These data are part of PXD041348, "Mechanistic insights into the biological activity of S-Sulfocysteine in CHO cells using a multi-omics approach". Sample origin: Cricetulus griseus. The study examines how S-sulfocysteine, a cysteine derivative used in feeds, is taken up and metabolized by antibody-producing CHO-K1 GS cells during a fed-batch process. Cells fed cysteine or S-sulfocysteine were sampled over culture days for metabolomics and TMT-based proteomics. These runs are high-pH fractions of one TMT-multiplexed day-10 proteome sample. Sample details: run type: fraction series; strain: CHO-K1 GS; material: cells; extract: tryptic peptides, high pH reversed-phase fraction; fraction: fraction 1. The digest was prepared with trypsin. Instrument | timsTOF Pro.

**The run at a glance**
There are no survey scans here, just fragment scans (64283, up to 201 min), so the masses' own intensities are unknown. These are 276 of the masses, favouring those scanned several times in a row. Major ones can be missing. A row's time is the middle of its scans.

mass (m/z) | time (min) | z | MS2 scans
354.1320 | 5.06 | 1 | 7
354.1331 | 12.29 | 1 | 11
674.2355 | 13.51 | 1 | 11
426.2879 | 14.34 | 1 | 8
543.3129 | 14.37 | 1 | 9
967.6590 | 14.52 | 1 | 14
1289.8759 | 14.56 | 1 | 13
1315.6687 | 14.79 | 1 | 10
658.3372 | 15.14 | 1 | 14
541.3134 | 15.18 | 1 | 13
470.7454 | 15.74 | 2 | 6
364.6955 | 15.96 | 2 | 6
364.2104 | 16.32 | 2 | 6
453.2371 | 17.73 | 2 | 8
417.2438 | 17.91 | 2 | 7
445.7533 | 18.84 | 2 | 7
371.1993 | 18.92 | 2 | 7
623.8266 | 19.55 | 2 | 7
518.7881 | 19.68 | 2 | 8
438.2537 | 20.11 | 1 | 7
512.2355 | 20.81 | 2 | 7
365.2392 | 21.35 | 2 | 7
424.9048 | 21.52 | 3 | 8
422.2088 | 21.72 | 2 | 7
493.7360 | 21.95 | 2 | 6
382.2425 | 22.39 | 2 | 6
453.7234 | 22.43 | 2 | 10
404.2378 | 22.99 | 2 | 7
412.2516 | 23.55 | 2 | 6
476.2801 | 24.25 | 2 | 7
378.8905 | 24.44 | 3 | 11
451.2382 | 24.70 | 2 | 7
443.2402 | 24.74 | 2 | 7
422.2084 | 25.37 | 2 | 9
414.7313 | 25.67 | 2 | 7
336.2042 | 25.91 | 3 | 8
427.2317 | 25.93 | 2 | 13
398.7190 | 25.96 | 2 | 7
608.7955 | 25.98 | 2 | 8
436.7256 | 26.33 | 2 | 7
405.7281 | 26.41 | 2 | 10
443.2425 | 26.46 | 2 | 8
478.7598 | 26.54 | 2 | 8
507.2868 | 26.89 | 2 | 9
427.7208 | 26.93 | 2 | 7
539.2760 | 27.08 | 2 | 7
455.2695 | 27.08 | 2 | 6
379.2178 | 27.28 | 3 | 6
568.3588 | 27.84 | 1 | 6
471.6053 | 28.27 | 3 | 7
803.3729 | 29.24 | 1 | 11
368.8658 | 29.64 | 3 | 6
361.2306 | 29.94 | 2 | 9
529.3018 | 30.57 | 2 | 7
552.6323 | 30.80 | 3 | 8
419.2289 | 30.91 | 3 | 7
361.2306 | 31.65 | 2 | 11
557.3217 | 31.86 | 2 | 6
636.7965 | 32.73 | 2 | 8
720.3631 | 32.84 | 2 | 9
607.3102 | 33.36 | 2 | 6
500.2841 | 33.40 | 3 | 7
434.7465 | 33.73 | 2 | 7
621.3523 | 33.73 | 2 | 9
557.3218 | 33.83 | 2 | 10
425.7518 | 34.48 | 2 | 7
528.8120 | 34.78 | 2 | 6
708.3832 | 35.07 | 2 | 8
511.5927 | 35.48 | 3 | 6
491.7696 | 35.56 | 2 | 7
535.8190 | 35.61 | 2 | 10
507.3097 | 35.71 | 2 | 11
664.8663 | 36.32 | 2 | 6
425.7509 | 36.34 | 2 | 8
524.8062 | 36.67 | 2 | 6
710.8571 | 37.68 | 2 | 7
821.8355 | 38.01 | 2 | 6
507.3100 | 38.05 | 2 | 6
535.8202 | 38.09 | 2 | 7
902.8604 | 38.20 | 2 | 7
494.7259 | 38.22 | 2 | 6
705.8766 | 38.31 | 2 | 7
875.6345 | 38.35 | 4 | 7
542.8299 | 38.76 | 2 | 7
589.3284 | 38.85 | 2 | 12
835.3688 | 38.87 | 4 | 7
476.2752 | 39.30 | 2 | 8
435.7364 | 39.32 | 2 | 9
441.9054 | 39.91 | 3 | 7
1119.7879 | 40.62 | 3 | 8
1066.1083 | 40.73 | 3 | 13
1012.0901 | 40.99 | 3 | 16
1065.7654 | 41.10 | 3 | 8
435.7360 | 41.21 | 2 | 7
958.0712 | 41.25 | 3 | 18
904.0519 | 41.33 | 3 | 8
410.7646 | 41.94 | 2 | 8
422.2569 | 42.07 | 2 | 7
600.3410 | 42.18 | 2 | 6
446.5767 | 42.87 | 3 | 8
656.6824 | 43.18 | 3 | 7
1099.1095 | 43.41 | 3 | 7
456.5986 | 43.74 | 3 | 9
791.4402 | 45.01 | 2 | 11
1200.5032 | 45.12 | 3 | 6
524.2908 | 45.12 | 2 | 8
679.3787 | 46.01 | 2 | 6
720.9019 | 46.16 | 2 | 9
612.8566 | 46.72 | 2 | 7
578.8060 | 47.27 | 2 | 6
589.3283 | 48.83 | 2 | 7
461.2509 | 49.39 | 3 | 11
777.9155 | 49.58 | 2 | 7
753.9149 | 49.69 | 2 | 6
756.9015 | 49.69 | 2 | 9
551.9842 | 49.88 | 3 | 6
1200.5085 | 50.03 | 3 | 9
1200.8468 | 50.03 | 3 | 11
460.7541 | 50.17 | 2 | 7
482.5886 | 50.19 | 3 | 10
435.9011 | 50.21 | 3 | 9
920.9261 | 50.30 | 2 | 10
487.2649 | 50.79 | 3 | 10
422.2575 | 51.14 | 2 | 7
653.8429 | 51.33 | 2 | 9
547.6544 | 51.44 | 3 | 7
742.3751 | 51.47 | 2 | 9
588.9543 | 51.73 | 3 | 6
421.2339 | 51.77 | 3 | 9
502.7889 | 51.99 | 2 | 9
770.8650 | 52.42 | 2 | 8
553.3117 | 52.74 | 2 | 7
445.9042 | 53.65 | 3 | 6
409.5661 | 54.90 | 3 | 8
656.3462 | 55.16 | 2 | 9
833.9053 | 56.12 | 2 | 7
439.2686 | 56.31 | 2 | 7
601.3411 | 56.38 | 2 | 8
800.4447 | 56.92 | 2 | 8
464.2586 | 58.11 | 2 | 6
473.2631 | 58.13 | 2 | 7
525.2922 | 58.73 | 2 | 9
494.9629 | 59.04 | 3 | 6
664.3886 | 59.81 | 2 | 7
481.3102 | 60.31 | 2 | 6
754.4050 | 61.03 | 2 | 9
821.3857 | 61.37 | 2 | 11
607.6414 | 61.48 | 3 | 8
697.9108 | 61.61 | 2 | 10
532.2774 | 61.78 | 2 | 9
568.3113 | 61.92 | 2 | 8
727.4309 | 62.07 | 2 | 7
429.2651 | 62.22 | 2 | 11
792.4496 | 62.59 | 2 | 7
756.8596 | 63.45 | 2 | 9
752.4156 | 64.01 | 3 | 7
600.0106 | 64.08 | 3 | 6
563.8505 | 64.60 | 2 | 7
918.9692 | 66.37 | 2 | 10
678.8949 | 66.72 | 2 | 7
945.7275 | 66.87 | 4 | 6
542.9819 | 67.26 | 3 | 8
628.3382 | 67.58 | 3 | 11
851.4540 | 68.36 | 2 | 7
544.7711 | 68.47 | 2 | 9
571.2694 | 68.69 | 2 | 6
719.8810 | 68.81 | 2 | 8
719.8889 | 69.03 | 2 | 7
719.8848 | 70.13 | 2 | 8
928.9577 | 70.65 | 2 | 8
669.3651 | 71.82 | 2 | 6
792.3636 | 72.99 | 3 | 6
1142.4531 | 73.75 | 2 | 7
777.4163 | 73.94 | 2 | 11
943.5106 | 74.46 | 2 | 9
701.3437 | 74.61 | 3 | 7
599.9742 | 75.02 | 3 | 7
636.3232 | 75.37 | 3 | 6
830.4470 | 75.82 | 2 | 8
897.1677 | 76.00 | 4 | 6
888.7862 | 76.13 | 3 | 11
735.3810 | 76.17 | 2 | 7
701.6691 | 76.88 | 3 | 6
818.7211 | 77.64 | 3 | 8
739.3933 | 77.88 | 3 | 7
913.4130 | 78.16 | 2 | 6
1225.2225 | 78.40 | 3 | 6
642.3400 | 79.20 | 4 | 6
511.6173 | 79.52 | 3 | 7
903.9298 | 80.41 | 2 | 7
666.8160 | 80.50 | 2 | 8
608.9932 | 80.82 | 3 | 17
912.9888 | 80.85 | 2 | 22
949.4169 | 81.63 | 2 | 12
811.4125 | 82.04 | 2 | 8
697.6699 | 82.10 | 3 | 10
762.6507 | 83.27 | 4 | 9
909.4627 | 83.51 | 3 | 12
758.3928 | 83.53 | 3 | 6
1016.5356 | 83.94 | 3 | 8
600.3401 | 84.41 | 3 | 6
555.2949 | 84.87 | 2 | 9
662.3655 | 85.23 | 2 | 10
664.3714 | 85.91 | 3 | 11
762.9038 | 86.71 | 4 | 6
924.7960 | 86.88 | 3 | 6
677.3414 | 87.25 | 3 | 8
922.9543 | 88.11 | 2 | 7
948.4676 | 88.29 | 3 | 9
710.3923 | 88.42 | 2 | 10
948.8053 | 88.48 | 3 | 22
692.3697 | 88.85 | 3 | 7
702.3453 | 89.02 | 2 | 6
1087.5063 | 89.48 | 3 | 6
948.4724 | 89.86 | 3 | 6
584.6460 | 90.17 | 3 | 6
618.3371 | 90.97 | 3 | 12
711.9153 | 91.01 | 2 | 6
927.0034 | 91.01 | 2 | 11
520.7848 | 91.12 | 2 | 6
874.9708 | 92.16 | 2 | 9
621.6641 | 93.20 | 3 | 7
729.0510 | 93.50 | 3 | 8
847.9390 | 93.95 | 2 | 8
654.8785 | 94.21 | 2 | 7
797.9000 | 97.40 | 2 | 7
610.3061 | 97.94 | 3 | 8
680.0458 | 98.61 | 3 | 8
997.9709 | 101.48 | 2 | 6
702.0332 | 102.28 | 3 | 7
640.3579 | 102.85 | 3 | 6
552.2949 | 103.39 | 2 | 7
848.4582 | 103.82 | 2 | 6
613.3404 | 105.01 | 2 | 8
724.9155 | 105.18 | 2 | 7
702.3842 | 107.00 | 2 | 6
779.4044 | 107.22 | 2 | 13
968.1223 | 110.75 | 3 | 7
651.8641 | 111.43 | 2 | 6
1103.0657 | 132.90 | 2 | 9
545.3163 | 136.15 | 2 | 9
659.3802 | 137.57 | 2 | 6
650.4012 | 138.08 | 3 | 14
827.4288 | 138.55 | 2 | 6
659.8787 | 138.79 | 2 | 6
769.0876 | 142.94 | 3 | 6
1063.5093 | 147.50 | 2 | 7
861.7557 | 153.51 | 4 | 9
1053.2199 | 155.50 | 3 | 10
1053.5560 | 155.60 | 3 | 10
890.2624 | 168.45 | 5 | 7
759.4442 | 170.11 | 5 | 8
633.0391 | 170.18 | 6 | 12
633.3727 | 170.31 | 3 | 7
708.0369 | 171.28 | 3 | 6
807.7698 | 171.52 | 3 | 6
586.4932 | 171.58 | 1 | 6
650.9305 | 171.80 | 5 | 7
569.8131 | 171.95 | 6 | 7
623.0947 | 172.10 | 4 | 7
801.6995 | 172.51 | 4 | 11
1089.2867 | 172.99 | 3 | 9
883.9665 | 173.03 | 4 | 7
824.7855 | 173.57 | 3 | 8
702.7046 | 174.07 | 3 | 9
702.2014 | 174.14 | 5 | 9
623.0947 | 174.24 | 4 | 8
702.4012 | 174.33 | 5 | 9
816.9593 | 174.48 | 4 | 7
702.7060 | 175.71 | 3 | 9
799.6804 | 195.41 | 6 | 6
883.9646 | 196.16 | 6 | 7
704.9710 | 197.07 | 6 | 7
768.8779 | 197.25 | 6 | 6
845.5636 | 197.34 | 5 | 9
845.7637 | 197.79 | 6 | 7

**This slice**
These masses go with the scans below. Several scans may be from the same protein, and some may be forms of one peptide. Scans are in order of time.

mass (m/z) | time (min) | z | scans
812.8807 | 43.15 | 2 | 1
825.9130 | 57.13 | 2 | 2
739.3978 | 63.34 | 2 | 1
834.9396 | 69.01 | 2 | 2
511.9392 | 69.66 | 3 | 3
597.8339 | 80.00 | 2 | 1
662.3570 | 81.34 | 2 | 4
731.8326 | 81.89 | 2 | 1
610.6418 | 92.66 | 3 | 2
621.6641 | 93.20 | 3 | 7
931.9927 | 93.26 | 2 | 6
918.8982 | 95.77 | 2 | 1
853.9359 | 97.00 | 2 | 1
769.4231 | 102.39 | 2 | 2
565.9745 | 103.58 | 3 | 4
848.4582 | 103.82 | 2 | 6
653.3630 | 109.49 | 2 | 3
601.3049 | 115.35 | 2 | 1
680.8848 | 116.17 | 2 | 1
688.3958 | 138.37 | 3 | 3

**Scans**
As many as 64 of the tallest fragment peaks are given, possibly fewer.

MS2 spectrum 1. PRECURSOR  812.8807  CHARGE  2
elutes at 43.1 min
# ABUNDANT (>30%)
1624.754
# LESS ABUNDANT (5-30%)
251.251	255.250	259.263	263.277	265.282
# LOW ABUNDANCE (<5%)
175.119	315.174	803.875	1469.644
Best hit: [TMTpro]-GSPMESGSNPSDR
Estimated confidence: weak, 60%
Source protein: AP2-associated protein kinase 1 (Aak1, A0A9J7GFS3), if the peptide is right
Fragment assignments: y1 (175.119), p-H2O²⁺ (803.875), p (1624.754)

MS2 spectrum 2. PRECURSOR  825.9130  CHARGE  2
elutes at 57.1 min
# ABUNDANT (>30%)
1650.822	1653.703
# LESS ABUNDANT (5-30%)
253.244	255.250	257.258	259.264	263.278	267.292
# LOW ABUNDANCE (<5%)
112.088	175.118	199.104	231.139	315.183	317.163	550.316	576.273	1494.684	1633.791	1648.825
Best hit: [TMTpro]-GTSPEAIDSAENR
Estimated confidence: moderate, 80%
Source protein: Multifunctional protein CAD (Cad, A0A9J7GDP4), if the peptide is right
Fragment assignments: y1 (175.118), y5 (576.273), b3 (550.316), p (1650.822), Imm-R-NH3 (112.088)

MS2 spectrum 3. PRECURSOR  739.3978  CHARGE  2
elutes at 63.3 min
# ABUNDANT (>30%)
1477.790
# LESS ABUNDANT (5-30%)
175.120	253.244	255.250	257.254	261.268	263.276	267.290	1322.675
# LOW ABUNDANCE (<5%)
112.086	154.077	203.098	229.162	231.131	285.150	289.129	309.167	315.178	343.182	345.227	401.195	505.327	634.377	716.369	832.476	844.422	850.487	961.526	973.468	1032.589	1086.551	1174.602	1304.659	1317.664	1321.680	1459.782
Best hit: [TMTpro]-SLEQAQAAAER
Estimated confidence: strong, 90%
Source protein: Multifunctional protein CAD (Cad, A0A9J7GDP4)
Fragment assignments: y1 (175.120), y7 (716.369), y8 (844.422), y9 (973.468), y10 (1086.551), b2 (505.327), b3 (634.377), b6 (961.526), p (1477.790), Imm-R-NH3 (112.086)

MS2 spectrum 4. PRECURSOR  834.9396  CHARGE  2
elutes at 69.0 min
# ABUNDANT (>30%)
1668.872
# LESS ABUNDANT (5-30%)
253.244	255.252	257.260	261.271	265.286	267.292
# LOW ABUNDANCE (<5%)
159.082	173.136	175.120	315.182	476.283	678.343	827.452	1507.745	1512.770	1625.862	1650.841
Best hit: [TMTpro]-TQNTLESDSLTR
Estimated confidence: strong, 90%
Source protein: AP2-associated protein kinase 1 (Aak1, A0A9J7GFS3)
Fragment assignments: y1 (175.120), y4 (476.283), y6 (678.343), p (1668.872)

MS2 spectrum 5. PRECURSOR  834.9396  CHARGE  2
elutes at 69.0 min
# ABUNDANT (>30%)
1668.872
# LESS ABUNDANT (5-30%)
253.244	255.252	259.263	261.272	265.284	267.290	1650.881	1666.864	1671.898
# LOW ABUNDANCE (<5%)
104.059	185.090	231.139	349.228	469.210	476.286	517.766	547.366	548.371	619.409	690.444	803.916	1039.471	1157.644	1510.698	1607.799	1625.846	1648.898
Best hit: [TMTpro]-TQNTLESDSLTR
Estimated confidence: weak, 60%
Source protein: AP2-associated protein kinase 1 (Aak1, A0A9J7GFS3), if the peptide is right
Fragment assignments: y4 (476.286), p (1668.872)

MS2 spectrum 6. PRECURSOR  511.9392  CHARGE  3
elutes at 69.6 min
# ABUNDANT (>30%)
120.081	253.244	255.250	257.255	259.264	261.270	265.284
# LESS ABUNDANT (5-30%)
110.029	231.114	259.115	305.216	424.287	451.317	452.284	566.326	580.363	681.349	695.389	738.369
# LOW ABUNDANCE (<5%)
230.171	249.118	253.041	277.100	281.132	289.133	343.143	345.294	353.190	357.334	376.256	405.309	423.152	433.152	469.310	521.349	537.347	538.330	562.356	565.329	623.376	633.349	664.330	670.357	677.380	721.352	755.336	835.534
Best hit: [TMTpro]-FNDGTDEK[TMTpro]
Estimated confidence: very strong, 99%
Source protein: ATP synthase subunit alpha (Atp5f1a, A0A061ICE4)
Fragment assignments: y1 (451.317), y2 (580.363), y3 (695.389), b1 (452.284), b2 (566.326), b3 (681.349), b4 (738.369), y2-H2O (562.356), y3-H2O (677.380), b3-NH3 (664.330), b4-NH3 (721.352), a1 (424.287), a2 (538.330), Imm-F (120.081), intact tag (305.216)

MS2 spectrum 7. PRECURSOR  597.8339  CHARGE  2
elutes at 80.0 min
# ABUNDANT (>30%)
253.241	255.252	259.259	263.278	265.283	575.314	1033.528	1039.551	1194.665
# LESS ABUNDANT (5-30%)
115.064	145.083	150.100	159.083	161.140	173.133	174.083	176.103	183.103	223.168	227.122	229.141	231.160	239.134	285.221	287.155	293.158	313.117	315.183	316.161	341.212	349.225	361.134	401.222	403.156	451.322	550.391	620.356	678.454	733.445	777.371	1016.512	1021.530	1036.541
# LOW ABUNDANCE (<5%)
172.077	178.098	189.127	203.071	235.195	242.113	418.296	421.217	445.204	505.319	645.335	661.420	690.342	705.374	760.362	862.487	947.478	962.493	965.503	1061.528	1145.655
Best hit: [TMTpro]-LSDLESAR
Estimated confidence: moderate, 80%
Source protein: Multifunctional protein CAD (Cad, A0A9J7GDP4), if the peptide is right
Fragment assignments: y5 (575.314), y6 (690.342), y7 (777.371), b1 (418.296), b3 (620.356), b4 (733.445), b5 (862.487), y3-NH3 (316.161), y4-NH3 (445.204), p (1194.665)

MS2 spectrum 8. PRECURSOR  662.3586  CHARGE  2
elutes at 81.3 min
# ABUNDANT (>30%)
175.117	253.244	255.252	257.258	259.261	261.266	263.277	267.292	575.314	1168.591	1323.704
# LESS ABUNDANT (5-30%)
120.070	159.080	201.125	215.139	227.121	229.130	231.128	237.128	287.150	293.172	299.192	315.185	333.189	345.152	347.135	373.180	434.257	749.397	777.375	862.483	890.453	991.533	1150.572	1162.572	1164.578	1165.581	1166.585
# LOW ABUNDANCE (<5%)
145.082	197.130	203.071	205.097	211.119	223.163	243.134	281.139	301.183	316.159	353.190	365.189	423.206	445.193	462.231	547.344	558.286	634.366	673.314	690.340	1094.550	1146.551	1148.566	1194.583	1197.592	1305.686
Best hit: [TMTpro]-ELSDLESAR
Estimated confidence: very strong, 99%
Source protein: Multifunctional protein CAD (Cad, A0A9J7GDP4)
Fragment assignments: y1 (175.117), y3 (333.189), y4 (462.231), y5 (575.314), y6 (690.340), y7 (777.375), y8 (890.453), b1 (434.257), b2 (547.344), b3 (634.366), b4 (749.397), b5 (862.483), b6 (991.533), y2-NH3 (229.130), y3-NH3 (316.159), y5-NH3 (558.286), y6-NH3 (673.314), p (1323.704)

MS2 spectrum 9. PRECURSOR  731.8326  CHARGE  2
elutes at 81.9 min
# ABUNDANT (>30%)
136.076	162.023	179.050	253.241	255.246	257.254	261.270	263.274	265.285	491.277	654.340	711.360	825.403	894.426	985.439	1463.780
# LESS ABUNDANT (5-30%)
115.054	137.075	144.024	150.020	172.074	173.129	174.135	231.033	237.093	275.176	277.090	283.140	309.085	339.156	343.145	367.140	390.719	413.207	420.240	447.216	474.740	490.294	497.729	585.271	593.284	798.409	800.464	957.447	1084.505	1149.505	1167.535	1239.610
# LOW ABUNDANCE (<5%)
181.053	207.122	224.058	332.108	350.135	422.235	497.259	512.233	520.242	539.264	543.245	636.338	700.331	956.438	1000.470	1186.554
Best hit: [TMTpro]-DAYGNC[Carbamidomethyl]VTVC[Carbamidomethyl]
Estimated confidence: very strong, 99%
Source protein: Multifunctional protein CAD (Cad, A0A9J7GDP4)
Fragment assignments: y1 (179.050), b1 (420.240), b2 (491.277), b3 (654.340), b4 (711.360), b5 (825.403), b6 (985.439), b7 (1084.505), b8-H2O (1167.535), Imm-Y (136.076)

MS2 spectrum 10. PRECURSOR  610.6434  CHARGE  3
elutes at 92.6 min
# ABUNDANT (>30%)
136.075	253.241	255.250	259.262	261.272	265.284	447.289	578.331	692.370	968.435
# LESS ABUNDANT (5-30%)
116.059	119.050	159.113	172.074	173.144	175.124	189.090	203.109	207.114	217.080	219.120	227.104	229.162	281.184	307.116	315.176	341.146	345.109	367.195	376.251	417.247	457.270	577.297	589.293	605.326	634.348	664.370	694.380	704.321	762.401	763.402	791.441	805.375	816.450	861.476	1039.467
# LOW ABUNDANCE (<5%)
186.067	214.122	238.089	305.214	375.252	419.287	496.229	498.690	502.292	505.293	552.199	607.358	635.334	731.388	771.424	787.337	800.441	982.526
Best hit: [TMTpro]-AAMNVAYTDGDLER
Estimated confidence: strong, 90%
Source protein: Multifunctional protein CAD (Cad, A0A9J7GDP4)
Fragment assignments: y3 (417.247), y5 (589.293), y6 (704.321), y7 (805.375), y8 (968.435), y9 (1039.467), b1 (376.251), b2 (447.289), b3 (578.331), b4 (692.370), b5 (791.441), a2 (419.287), Imm-Y (136.075), intact tag (305.214)

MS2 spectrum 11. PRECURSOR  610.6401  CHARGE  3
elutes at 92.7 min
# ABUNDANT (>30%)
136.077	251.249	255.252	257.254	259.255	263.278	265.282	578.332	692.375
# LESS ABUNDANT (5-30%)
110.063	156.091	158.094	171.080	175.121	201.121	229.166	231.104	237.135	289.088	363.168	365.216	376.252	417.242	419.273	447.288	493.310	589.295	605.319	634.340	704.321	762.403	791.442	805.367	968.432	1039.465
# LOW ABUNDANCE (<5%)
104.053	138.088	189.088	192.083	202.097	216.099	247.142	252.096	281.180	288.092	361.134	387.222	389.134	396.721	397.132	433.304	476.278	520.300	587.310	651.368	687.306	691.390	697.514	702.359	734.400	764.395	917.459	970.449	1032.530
Same precursor as scan 10 and at about the same time. Recurring here: scan 10's b4, b5, y3, y5, y6, y7, y8 and y9.
Best hit: [TMTpro]-AAMNVAYTDGDLER
Estimated confidence: very strong, 99%
Source protein: Multifunctional protein CAD (Cad, A0A9J7GDP4)
Fragment assignments: y1 (175.121), y3 (417.242), y5 (589.295), y6 (704.321), y7 (805.367), y8 (968.432), y9 (1039.465), b1 (376.252), b2 (447.288), b3 (578.332), b4 (692.375), b5 (791.442), y1-NH3 (158.094), y6-NH3 (687.306), Imm-M (104.053), Imm-Y (136.077)

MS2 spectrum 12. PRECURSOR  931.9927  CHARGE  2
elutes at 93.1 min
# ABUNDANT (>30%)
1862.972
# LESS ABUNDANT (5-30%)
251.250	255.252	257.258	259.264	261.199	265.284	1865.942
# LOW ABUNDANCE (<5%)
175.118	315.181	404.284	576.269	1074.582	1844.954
Best hit: [TMTpro]-VLGTSPEAIDSAENR
Estimated confidence: weak, 60%
Source protein: Multifunctional protein CAD (Cad, A0A9J7GDP4), if the peptide is right
Fragment assignments: y1 (175.118), y5 (576.269), b1 (404.284), p (1862.972)

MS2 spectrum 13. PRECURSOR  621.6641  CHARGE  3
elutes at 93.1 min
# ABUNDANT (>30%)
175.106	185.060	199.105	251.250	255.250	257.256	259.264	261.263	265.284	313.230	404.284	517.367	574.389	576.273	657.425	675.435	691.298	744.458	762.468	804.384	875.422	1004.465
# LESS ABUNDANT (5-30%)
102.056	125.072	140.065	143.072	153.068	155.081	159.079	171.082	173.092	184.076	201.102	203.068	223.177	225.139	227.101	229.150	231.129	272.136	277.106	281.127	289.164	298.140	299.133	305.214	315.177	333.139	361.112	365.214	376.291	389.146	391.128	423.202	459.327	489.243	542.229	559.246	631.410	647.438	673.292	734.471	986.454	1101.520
Best hit: [TMTpro]-VLGTSPEAIDSAENR
Estimated confidence: very strong, 99%
Source protein: Multifunctional protein CAD (Cad, A0A9J7GDP4)
Fragment assignments: y2 (289.164), y4 (489.243), y5 (576.273), y6 (691.298), y7 (804.384), y8 (875.422), y9 (1004.465), y10 (1101.520), b1 (404.284), b2 (517.367), b3 (574.389), b4 (675.435), b5 (762.468), y2-NH3 (272.136), y5-NH3 (559.246), y6-H2O (673.292), y9-H2O (986.454), b4-H2O (657.425), b5-H2O (744.458), a1 (376.291), a4 (647.438), a5 (734.471), internal PEA (298.140), Imm-E (102.056), intact tag (305.214)

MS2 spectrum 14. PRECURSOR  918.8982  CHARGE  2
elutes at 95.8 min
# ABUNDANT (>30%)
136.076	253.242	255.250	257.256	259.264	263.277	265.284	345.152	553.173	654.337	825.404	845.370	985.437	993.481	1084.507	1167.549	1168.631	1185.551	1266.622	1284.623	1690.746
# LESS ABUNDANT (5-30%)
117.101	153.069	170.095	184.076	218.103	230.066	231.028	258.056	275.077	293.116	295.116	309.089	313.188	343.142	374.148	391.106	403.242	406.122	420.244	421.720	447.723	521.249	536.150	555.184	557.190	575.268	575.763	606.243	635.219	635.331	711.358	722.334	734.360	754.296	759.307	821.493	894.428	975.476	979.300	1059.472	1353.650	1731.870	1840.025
Relative to scan 9, this peptide measures about 374.13 Da heavier. Shared peaks include that scan's b1, b3, b4, b5, b6 and b7. Shifted by that mass: that scan's y1 to 553.173 (y4 here).
Best hit: [TMTpro]-DAYGNC[Carbamidomethyl]VTVC[Carbamidomethyl]NME
Estimated confidence: very strong, 99%
Source protein: Multifunctional protein CAD (Cad, A0A9J7GDP4)
Fragment assignments: y4 (553.173), b1 (420.244), b3 (654.337), b4 (711.358), b5 (825.404), b6 (985.437), b7 (1084.507), b8 (1185.551), b9 (1284.623), y4-NH3 (536.150), y5-NH3 (635.219), b8-H2O (1167.549), b9-H2O (1266.622), internal NC[Carbamidomethyl]V (374.148), internal C[Carbamidomethyl]NM (406.122), Imm-Y (136.076)

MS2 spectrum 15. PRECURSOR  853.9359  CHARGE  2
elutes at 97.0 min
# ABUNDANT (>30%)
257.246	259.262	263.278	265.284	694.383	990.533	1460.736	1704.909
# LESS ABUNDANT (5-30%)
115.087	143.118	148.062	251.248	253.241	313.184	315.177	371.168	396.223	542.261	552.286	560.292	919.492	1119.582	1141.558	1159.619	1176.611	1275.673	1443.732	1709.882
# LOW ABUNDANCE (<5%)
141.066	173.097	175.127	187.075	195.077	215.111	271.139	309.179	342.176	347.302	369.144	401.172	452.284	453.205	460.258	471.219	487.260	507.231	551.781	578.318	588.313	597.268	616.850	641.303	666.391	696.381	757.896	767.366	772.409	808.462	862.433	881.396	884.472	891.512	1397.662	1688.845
Best hit: [TMTpro]-FQNPQAEGVNAVE
Estimated confidence: very strong, 99%
Source protein: AP2-associated protein kinase 1 (Aak1, A0A9J7GFS3)
Fragment assignments: y1 (148.062), b1 (452.284), b3 (694.383), b5 (919.492), b6 (990.533), b7 (1119.582), b8 (1176.611), b9 (1275.673), b11 (1460.736), b11-NH3 (1443.732), a3 (666.391), internal GVN (271.139), internal GVNA (342.176)

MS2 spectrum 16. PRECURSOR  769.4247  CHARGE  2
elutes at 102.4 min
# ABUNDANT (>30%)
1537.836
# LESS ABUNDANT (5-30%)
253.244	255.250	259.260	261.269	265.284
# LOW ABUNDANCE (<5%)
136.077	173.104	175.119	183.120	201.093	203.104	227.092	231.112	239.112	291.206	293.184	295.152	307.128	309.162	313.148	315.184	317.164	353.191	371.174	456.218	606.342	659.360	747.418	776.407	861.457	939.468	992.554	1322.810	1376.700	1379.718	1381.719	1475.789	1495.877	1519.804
Best hit: [TMTpro]-TAEVSSILEER
Estimated confidence: moderate, 65%
Source protein: ATP synthase subunit alpha (Atp5f1a, A0A061ICE4), if the peptide is right
Fragment assignments: y1 (175.119), y5 (659.360), b3 (606.342), b7 (992.554), b6-H2O (861.457), p (1537.836)

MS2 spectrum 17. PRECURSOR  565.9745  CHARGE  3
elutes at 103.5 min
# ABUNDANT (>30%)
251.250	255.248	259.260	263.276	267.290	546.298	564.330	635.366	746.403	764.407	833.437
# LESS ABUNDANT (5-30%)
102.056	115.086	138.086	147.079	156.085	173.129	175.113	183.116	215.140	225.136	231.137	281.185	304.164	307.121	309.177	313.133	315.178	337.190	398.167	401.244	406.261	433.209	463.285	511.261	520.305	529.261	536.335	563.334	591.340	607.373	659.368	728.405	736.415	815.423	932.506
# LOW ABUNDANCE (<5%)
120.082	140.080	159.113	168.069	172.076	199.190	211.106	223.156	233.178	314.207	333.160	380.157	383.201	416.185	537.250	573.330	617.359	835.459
Best hit: [TMTpro]-TGTAEVSSILEER
Estimated confidence: very strong, 99%
Source protein: ATP synthase subunit alpha (Atp5f1a, A0A061ICE4)
Fragment assignments: y2 (304.164), y3 (433.209), y4 (546.298), y5 (659.368), y6 (746.403), y7 (833.437), y8 (932.506), b1 (406.261), b2 (463.285), b3 (564.330), b4 (635.366), b5 (764.407), y3-NH3 (416.185), y4-NH3 (529.261), y6-H2O (728.405), y7-H2O (815.423), b4-H2O (617.359), a3 (536.335), a4 (607.373), a5 (736.415), internal SIL (314.207), Imm-E (102.056)

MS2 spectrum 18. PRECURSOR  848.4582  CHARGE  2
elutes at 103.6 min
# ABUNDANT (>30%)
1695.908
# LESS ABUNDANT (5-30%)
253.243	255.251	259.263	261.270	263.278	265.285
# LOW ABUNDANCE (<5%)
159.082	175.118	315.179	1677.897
Best hit: [TMTpro]-TGTAEVSSILEER
Estimated confidence: weak, 60%
Source protein: ATP synthase subunit alpha (Atp5f1a, A0A061ICE4), if the peptide is right
Fragment assignments: y1 (175.118), p (1695.908)

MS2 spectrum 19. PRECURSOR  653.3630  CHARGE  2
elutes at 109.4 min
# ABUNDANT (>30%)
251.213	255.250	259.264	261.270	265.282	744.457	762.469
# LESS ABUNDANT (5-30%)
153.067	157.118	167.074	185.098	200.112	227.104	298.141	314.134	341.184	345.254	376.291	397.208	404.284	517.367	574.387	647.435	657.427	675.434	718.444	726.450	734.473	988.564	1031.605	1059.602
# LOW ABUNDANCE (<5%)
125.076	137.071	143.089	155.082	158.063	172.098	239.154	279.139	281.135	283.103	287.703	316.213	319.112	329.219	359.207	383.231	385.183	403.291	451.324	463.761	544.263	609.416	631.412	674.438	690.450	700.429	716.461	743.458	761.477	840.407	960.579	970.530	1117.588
Compared with scan 13, this peptide measures about 557.26 Da lighter. Shared peaks include that scan's b1, b2, b3, b4 and b5. Moved by the same mass: scan 13's y10 to 544.263 (y5 here).
Best hit: [TMTpro]-VLGTSPEAID
Estimated confidence: very strong, 99%
Source protein: Multifunctional protein CAD (Cad, A0A9J7GDP4)
Fragment assignments: y5 (544.263), b1 (404.284), b2 (517.367), b3 (574.387), b4 (675.434), b5 (762.469), b7 (988.564), b8 (1059.602), b4-H2O (657.427), b5-H2O (744.457), a1 (376.291), a5 (734.473), a8 (1031.605), internal PEA (298.141), internal SPE (314.134)

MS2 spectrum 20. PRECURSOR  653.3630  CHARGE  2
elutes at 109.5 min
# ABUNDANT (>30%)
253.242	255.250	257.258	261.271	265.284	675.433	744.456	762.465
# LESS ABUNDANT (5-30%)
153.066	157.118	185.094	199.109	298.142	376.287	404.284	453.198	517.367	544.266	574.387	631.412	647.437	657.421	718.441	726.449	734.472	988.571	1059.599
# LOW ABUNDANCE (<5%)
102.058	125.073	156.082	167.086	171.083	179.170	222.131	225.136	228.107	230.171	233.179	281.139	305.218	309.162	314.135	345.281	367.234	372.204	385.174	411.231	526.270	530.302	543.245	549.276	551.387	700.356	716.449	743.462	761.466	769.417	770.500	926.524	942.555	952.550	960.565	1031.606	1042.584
The same precursor as scan 19 and at about the same time. Shared peaks include that scan's b1, b2, b3, b4, b5, b7, b8 and y5.
Best hit: [TMTpro]-VLGTSPEAID
Estimated confidence: very strong, 99%
Source protein: Multifunctional protein CAD (Cad, A0A9J7GDP4)
Fragment assignments: y5 (544.266), b1 (404.284), b2 (517.367), b3 (574.387), b4 (675.433), b5 (762.465), b7 (988.571), b8 (1059.599), b4-H2O (657.421), b5-H2O (744.456), a1 (376.287), a4 (647.437), a5 (734.472), a7 (960.565), a8 (1031.606), internal PEA (298.142), internal SPE (314.135), internal SPEA (385.174)

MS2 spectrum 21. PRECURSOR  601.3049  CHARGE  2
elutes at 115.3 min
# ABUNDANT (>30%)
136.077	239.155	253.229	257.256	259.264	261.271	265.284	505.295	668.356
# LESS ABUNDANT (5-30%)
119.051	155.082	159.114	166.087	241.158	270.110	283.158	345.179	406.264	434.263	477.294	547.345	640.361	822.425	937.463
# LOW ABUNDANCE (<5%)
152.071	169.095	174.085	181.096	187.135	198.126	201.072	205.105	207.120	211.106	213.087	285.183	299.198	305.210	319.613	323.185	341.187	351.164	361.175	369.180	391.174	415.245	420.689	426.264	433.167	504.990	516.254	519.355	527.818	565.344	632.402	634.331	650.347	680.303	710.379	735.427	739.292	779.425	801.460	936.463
Best hit: [TMTpro]-EAYPGDVF
Estimated confidence: very strong, 98%
Source protein: ATP synthase subunit alpha (Atp5f1a, A0A061ICE4)
Fragment assignments: y1 (166.087), b1 (434.263), b2 (505.295), b3 (668.356), b5 (822.425), b6 (937.463), y5-H2O (516.254), b3-H2O (650.347), a1 (406.264), a2 (477.294), a3 (640.361), internal PGD (270.110), internal PGDV (369.180), Imm-Y (136.077)

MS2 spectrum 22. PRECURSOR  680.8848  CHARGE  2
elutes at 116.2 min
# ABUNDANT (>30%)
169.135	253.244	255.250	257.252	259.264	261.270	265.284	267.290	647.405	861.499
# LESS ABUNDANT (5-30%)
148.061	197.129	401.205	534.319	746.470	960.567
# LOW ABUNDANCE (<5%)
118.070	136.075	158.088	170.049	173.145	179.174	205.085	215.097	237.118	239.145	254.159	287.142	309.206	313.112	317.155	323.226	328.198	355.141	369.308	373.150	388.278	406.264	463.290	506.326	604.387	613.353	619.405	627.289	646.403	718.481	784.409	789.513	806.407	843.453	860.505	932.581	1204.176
Best hit: [TMTpro]-TGAIVDVPVGE
Estimated confidence: very strong, 99%
Source protein: ATP synthase subunit alpha (Atp5f1a, A0A061ICE4)
Fragment assignments: y1 (148.061), y2 (205.085), y4 (401.205), b1 (406.264), b2 (463.290), b3 (534.319), b4 (647.405), b5 (746.470), b6 (861.499), b7 (960.567), a3 (506.326), a5 (718.481), a7 (932.581)

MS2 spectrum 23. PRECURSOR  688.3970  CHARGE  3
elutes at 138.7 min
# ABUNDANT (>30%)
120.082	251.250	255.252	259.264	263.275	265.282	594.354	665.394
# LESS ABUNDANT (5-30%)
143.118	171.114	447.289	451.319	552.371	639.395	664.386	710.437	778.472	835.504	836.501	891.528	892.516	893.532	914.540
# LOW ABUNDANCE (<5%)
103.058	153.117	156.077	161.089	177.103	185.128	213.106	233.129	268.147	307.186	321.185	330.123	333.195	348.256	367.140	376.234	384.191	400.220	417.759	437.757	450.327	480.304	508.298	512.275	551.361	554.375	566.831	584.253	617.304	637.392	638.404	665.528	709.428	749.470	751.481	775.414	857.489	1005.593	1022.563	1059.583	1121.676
Best hit: [TMTpro]-AAFALGGLGSGFASTK[TMTpro]
Estimated confidence: very strong, 99%
Source protein: Multifunctional protein CAD (Cad, A0A9J7GDP4)
Fragment assignments: y1 (451.319), y2 (552.371), y3 (639.395), y4 (710.437), y5 (857.489), y6 (914.540), b2 (447.289), b3 (594.354), b4 (665.394), b5 (778.472), b6 (835.504), b7 (892.516), b8 (1005.593), a1 (348.256), internal LG-CO (143.118), internal LG (171.114), internal AL (185.128), Imm-F (120.082)

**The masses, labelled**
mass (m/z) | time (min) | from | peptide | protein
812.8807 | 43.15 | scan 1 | [TMTpro]-GSPMESGSNPSDR (uncertain) | Aak1, if the peptide is right
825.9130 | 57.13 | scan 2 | [TMTpro]-GTSPEAIDSAENR (uncertain) | Cad, if the peptide is right
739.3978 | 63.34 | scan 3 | [TMTpro]-SLEQAQAAAER | Cad
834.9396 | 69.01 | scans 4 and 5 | [TMTpro]-TQNTLESDSLTR | Aak1
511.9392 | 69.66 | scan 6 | [TMTpro]-FNDGTDEK[TMTpro] | Atp5f1a
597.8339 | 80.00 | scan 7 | [TMTpro]-LSDLESAR (uncertain) | Cad, if the peptide is right
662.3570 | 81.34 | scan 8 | [TMTpro]-ELSDLESAR | Cad
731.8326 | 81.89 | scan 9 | [TMTpro]-DAYGNC[Carbamidomethyl]VTVC[Carbamidomethyl] | Cad
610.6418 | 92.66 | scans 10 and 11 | [TMTpro]-AAMNVAYTDGDLER | Cad
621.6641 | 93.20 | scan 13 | [TMTpro]-VLGTSPEAIDSAENR | Cad
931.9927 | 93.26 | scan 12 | [TMTpro]-VLGTSPEAIDSAENR (uncertain) | Cad, if the peptide is right
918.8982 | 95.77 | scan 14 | [TMTpro]-DAYGNC[Carbamidomethyl]VTVC[Carbamidomethyl]NME | Cad
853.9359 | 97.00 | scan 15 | [TMTpro]-FQNPQAEGVNAVE | Aak1
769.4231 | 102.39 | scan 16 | [TMTpro]-TAEVSSILEER (uncertain) | Atp5f1a, if the peptide is right
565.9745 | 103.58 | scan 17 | [TMTpro]-TGTAEVSSILEER | Atp5f1a
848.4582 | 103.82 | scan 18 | [TMTpro]-TGTAEVSSILEER (uncertain) | Atp5f1a, if the peptide is right
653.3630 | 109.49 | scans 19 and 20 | [TMTpro]-VLGTSPEAID | Cad
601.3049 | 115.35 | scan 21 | [TMTpro]-EAYPGDVF | Atp5f1a
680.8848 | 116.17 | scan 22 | [TMTpro]-TGAIVDVPVGE | Atp5f1a
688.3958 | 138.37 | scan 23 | [TMTpro]-AAFALGGLGSGFASTK[TMTpro] | Cad

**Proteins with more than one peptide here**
- Scans 3, 8, 9, 10, 11, 13, 14, 19, 20 and 23: 8 peptides of Multifunctional protein CAD (Cad, A0A9J7GDP4). These scans cover residues 537-547, 556-571, 607-619, 1034-1048, 1067-1075 and 1096-1109 of its 2242 residues. Scans 2, 7 and 12 may belong here too.
- Scans 4 and 15: 2 peptides of AP2-associated protein kinase 1 (Aak1, A0A9J7GFS3). These scans cover residues 202-214 and 900-911 of its 1232 residues. Scans 1 and 5 may belong here too.
- Scans 6, 17, 21 and 22: 4 peptides of ATP synthase subunit alpha (Atp5f1a, A0A061ICE4). These scans cover residues 46-58, 134-144, 232-239 and 335-342 of its 553 residues. Scans 16 and 18 may belong here too.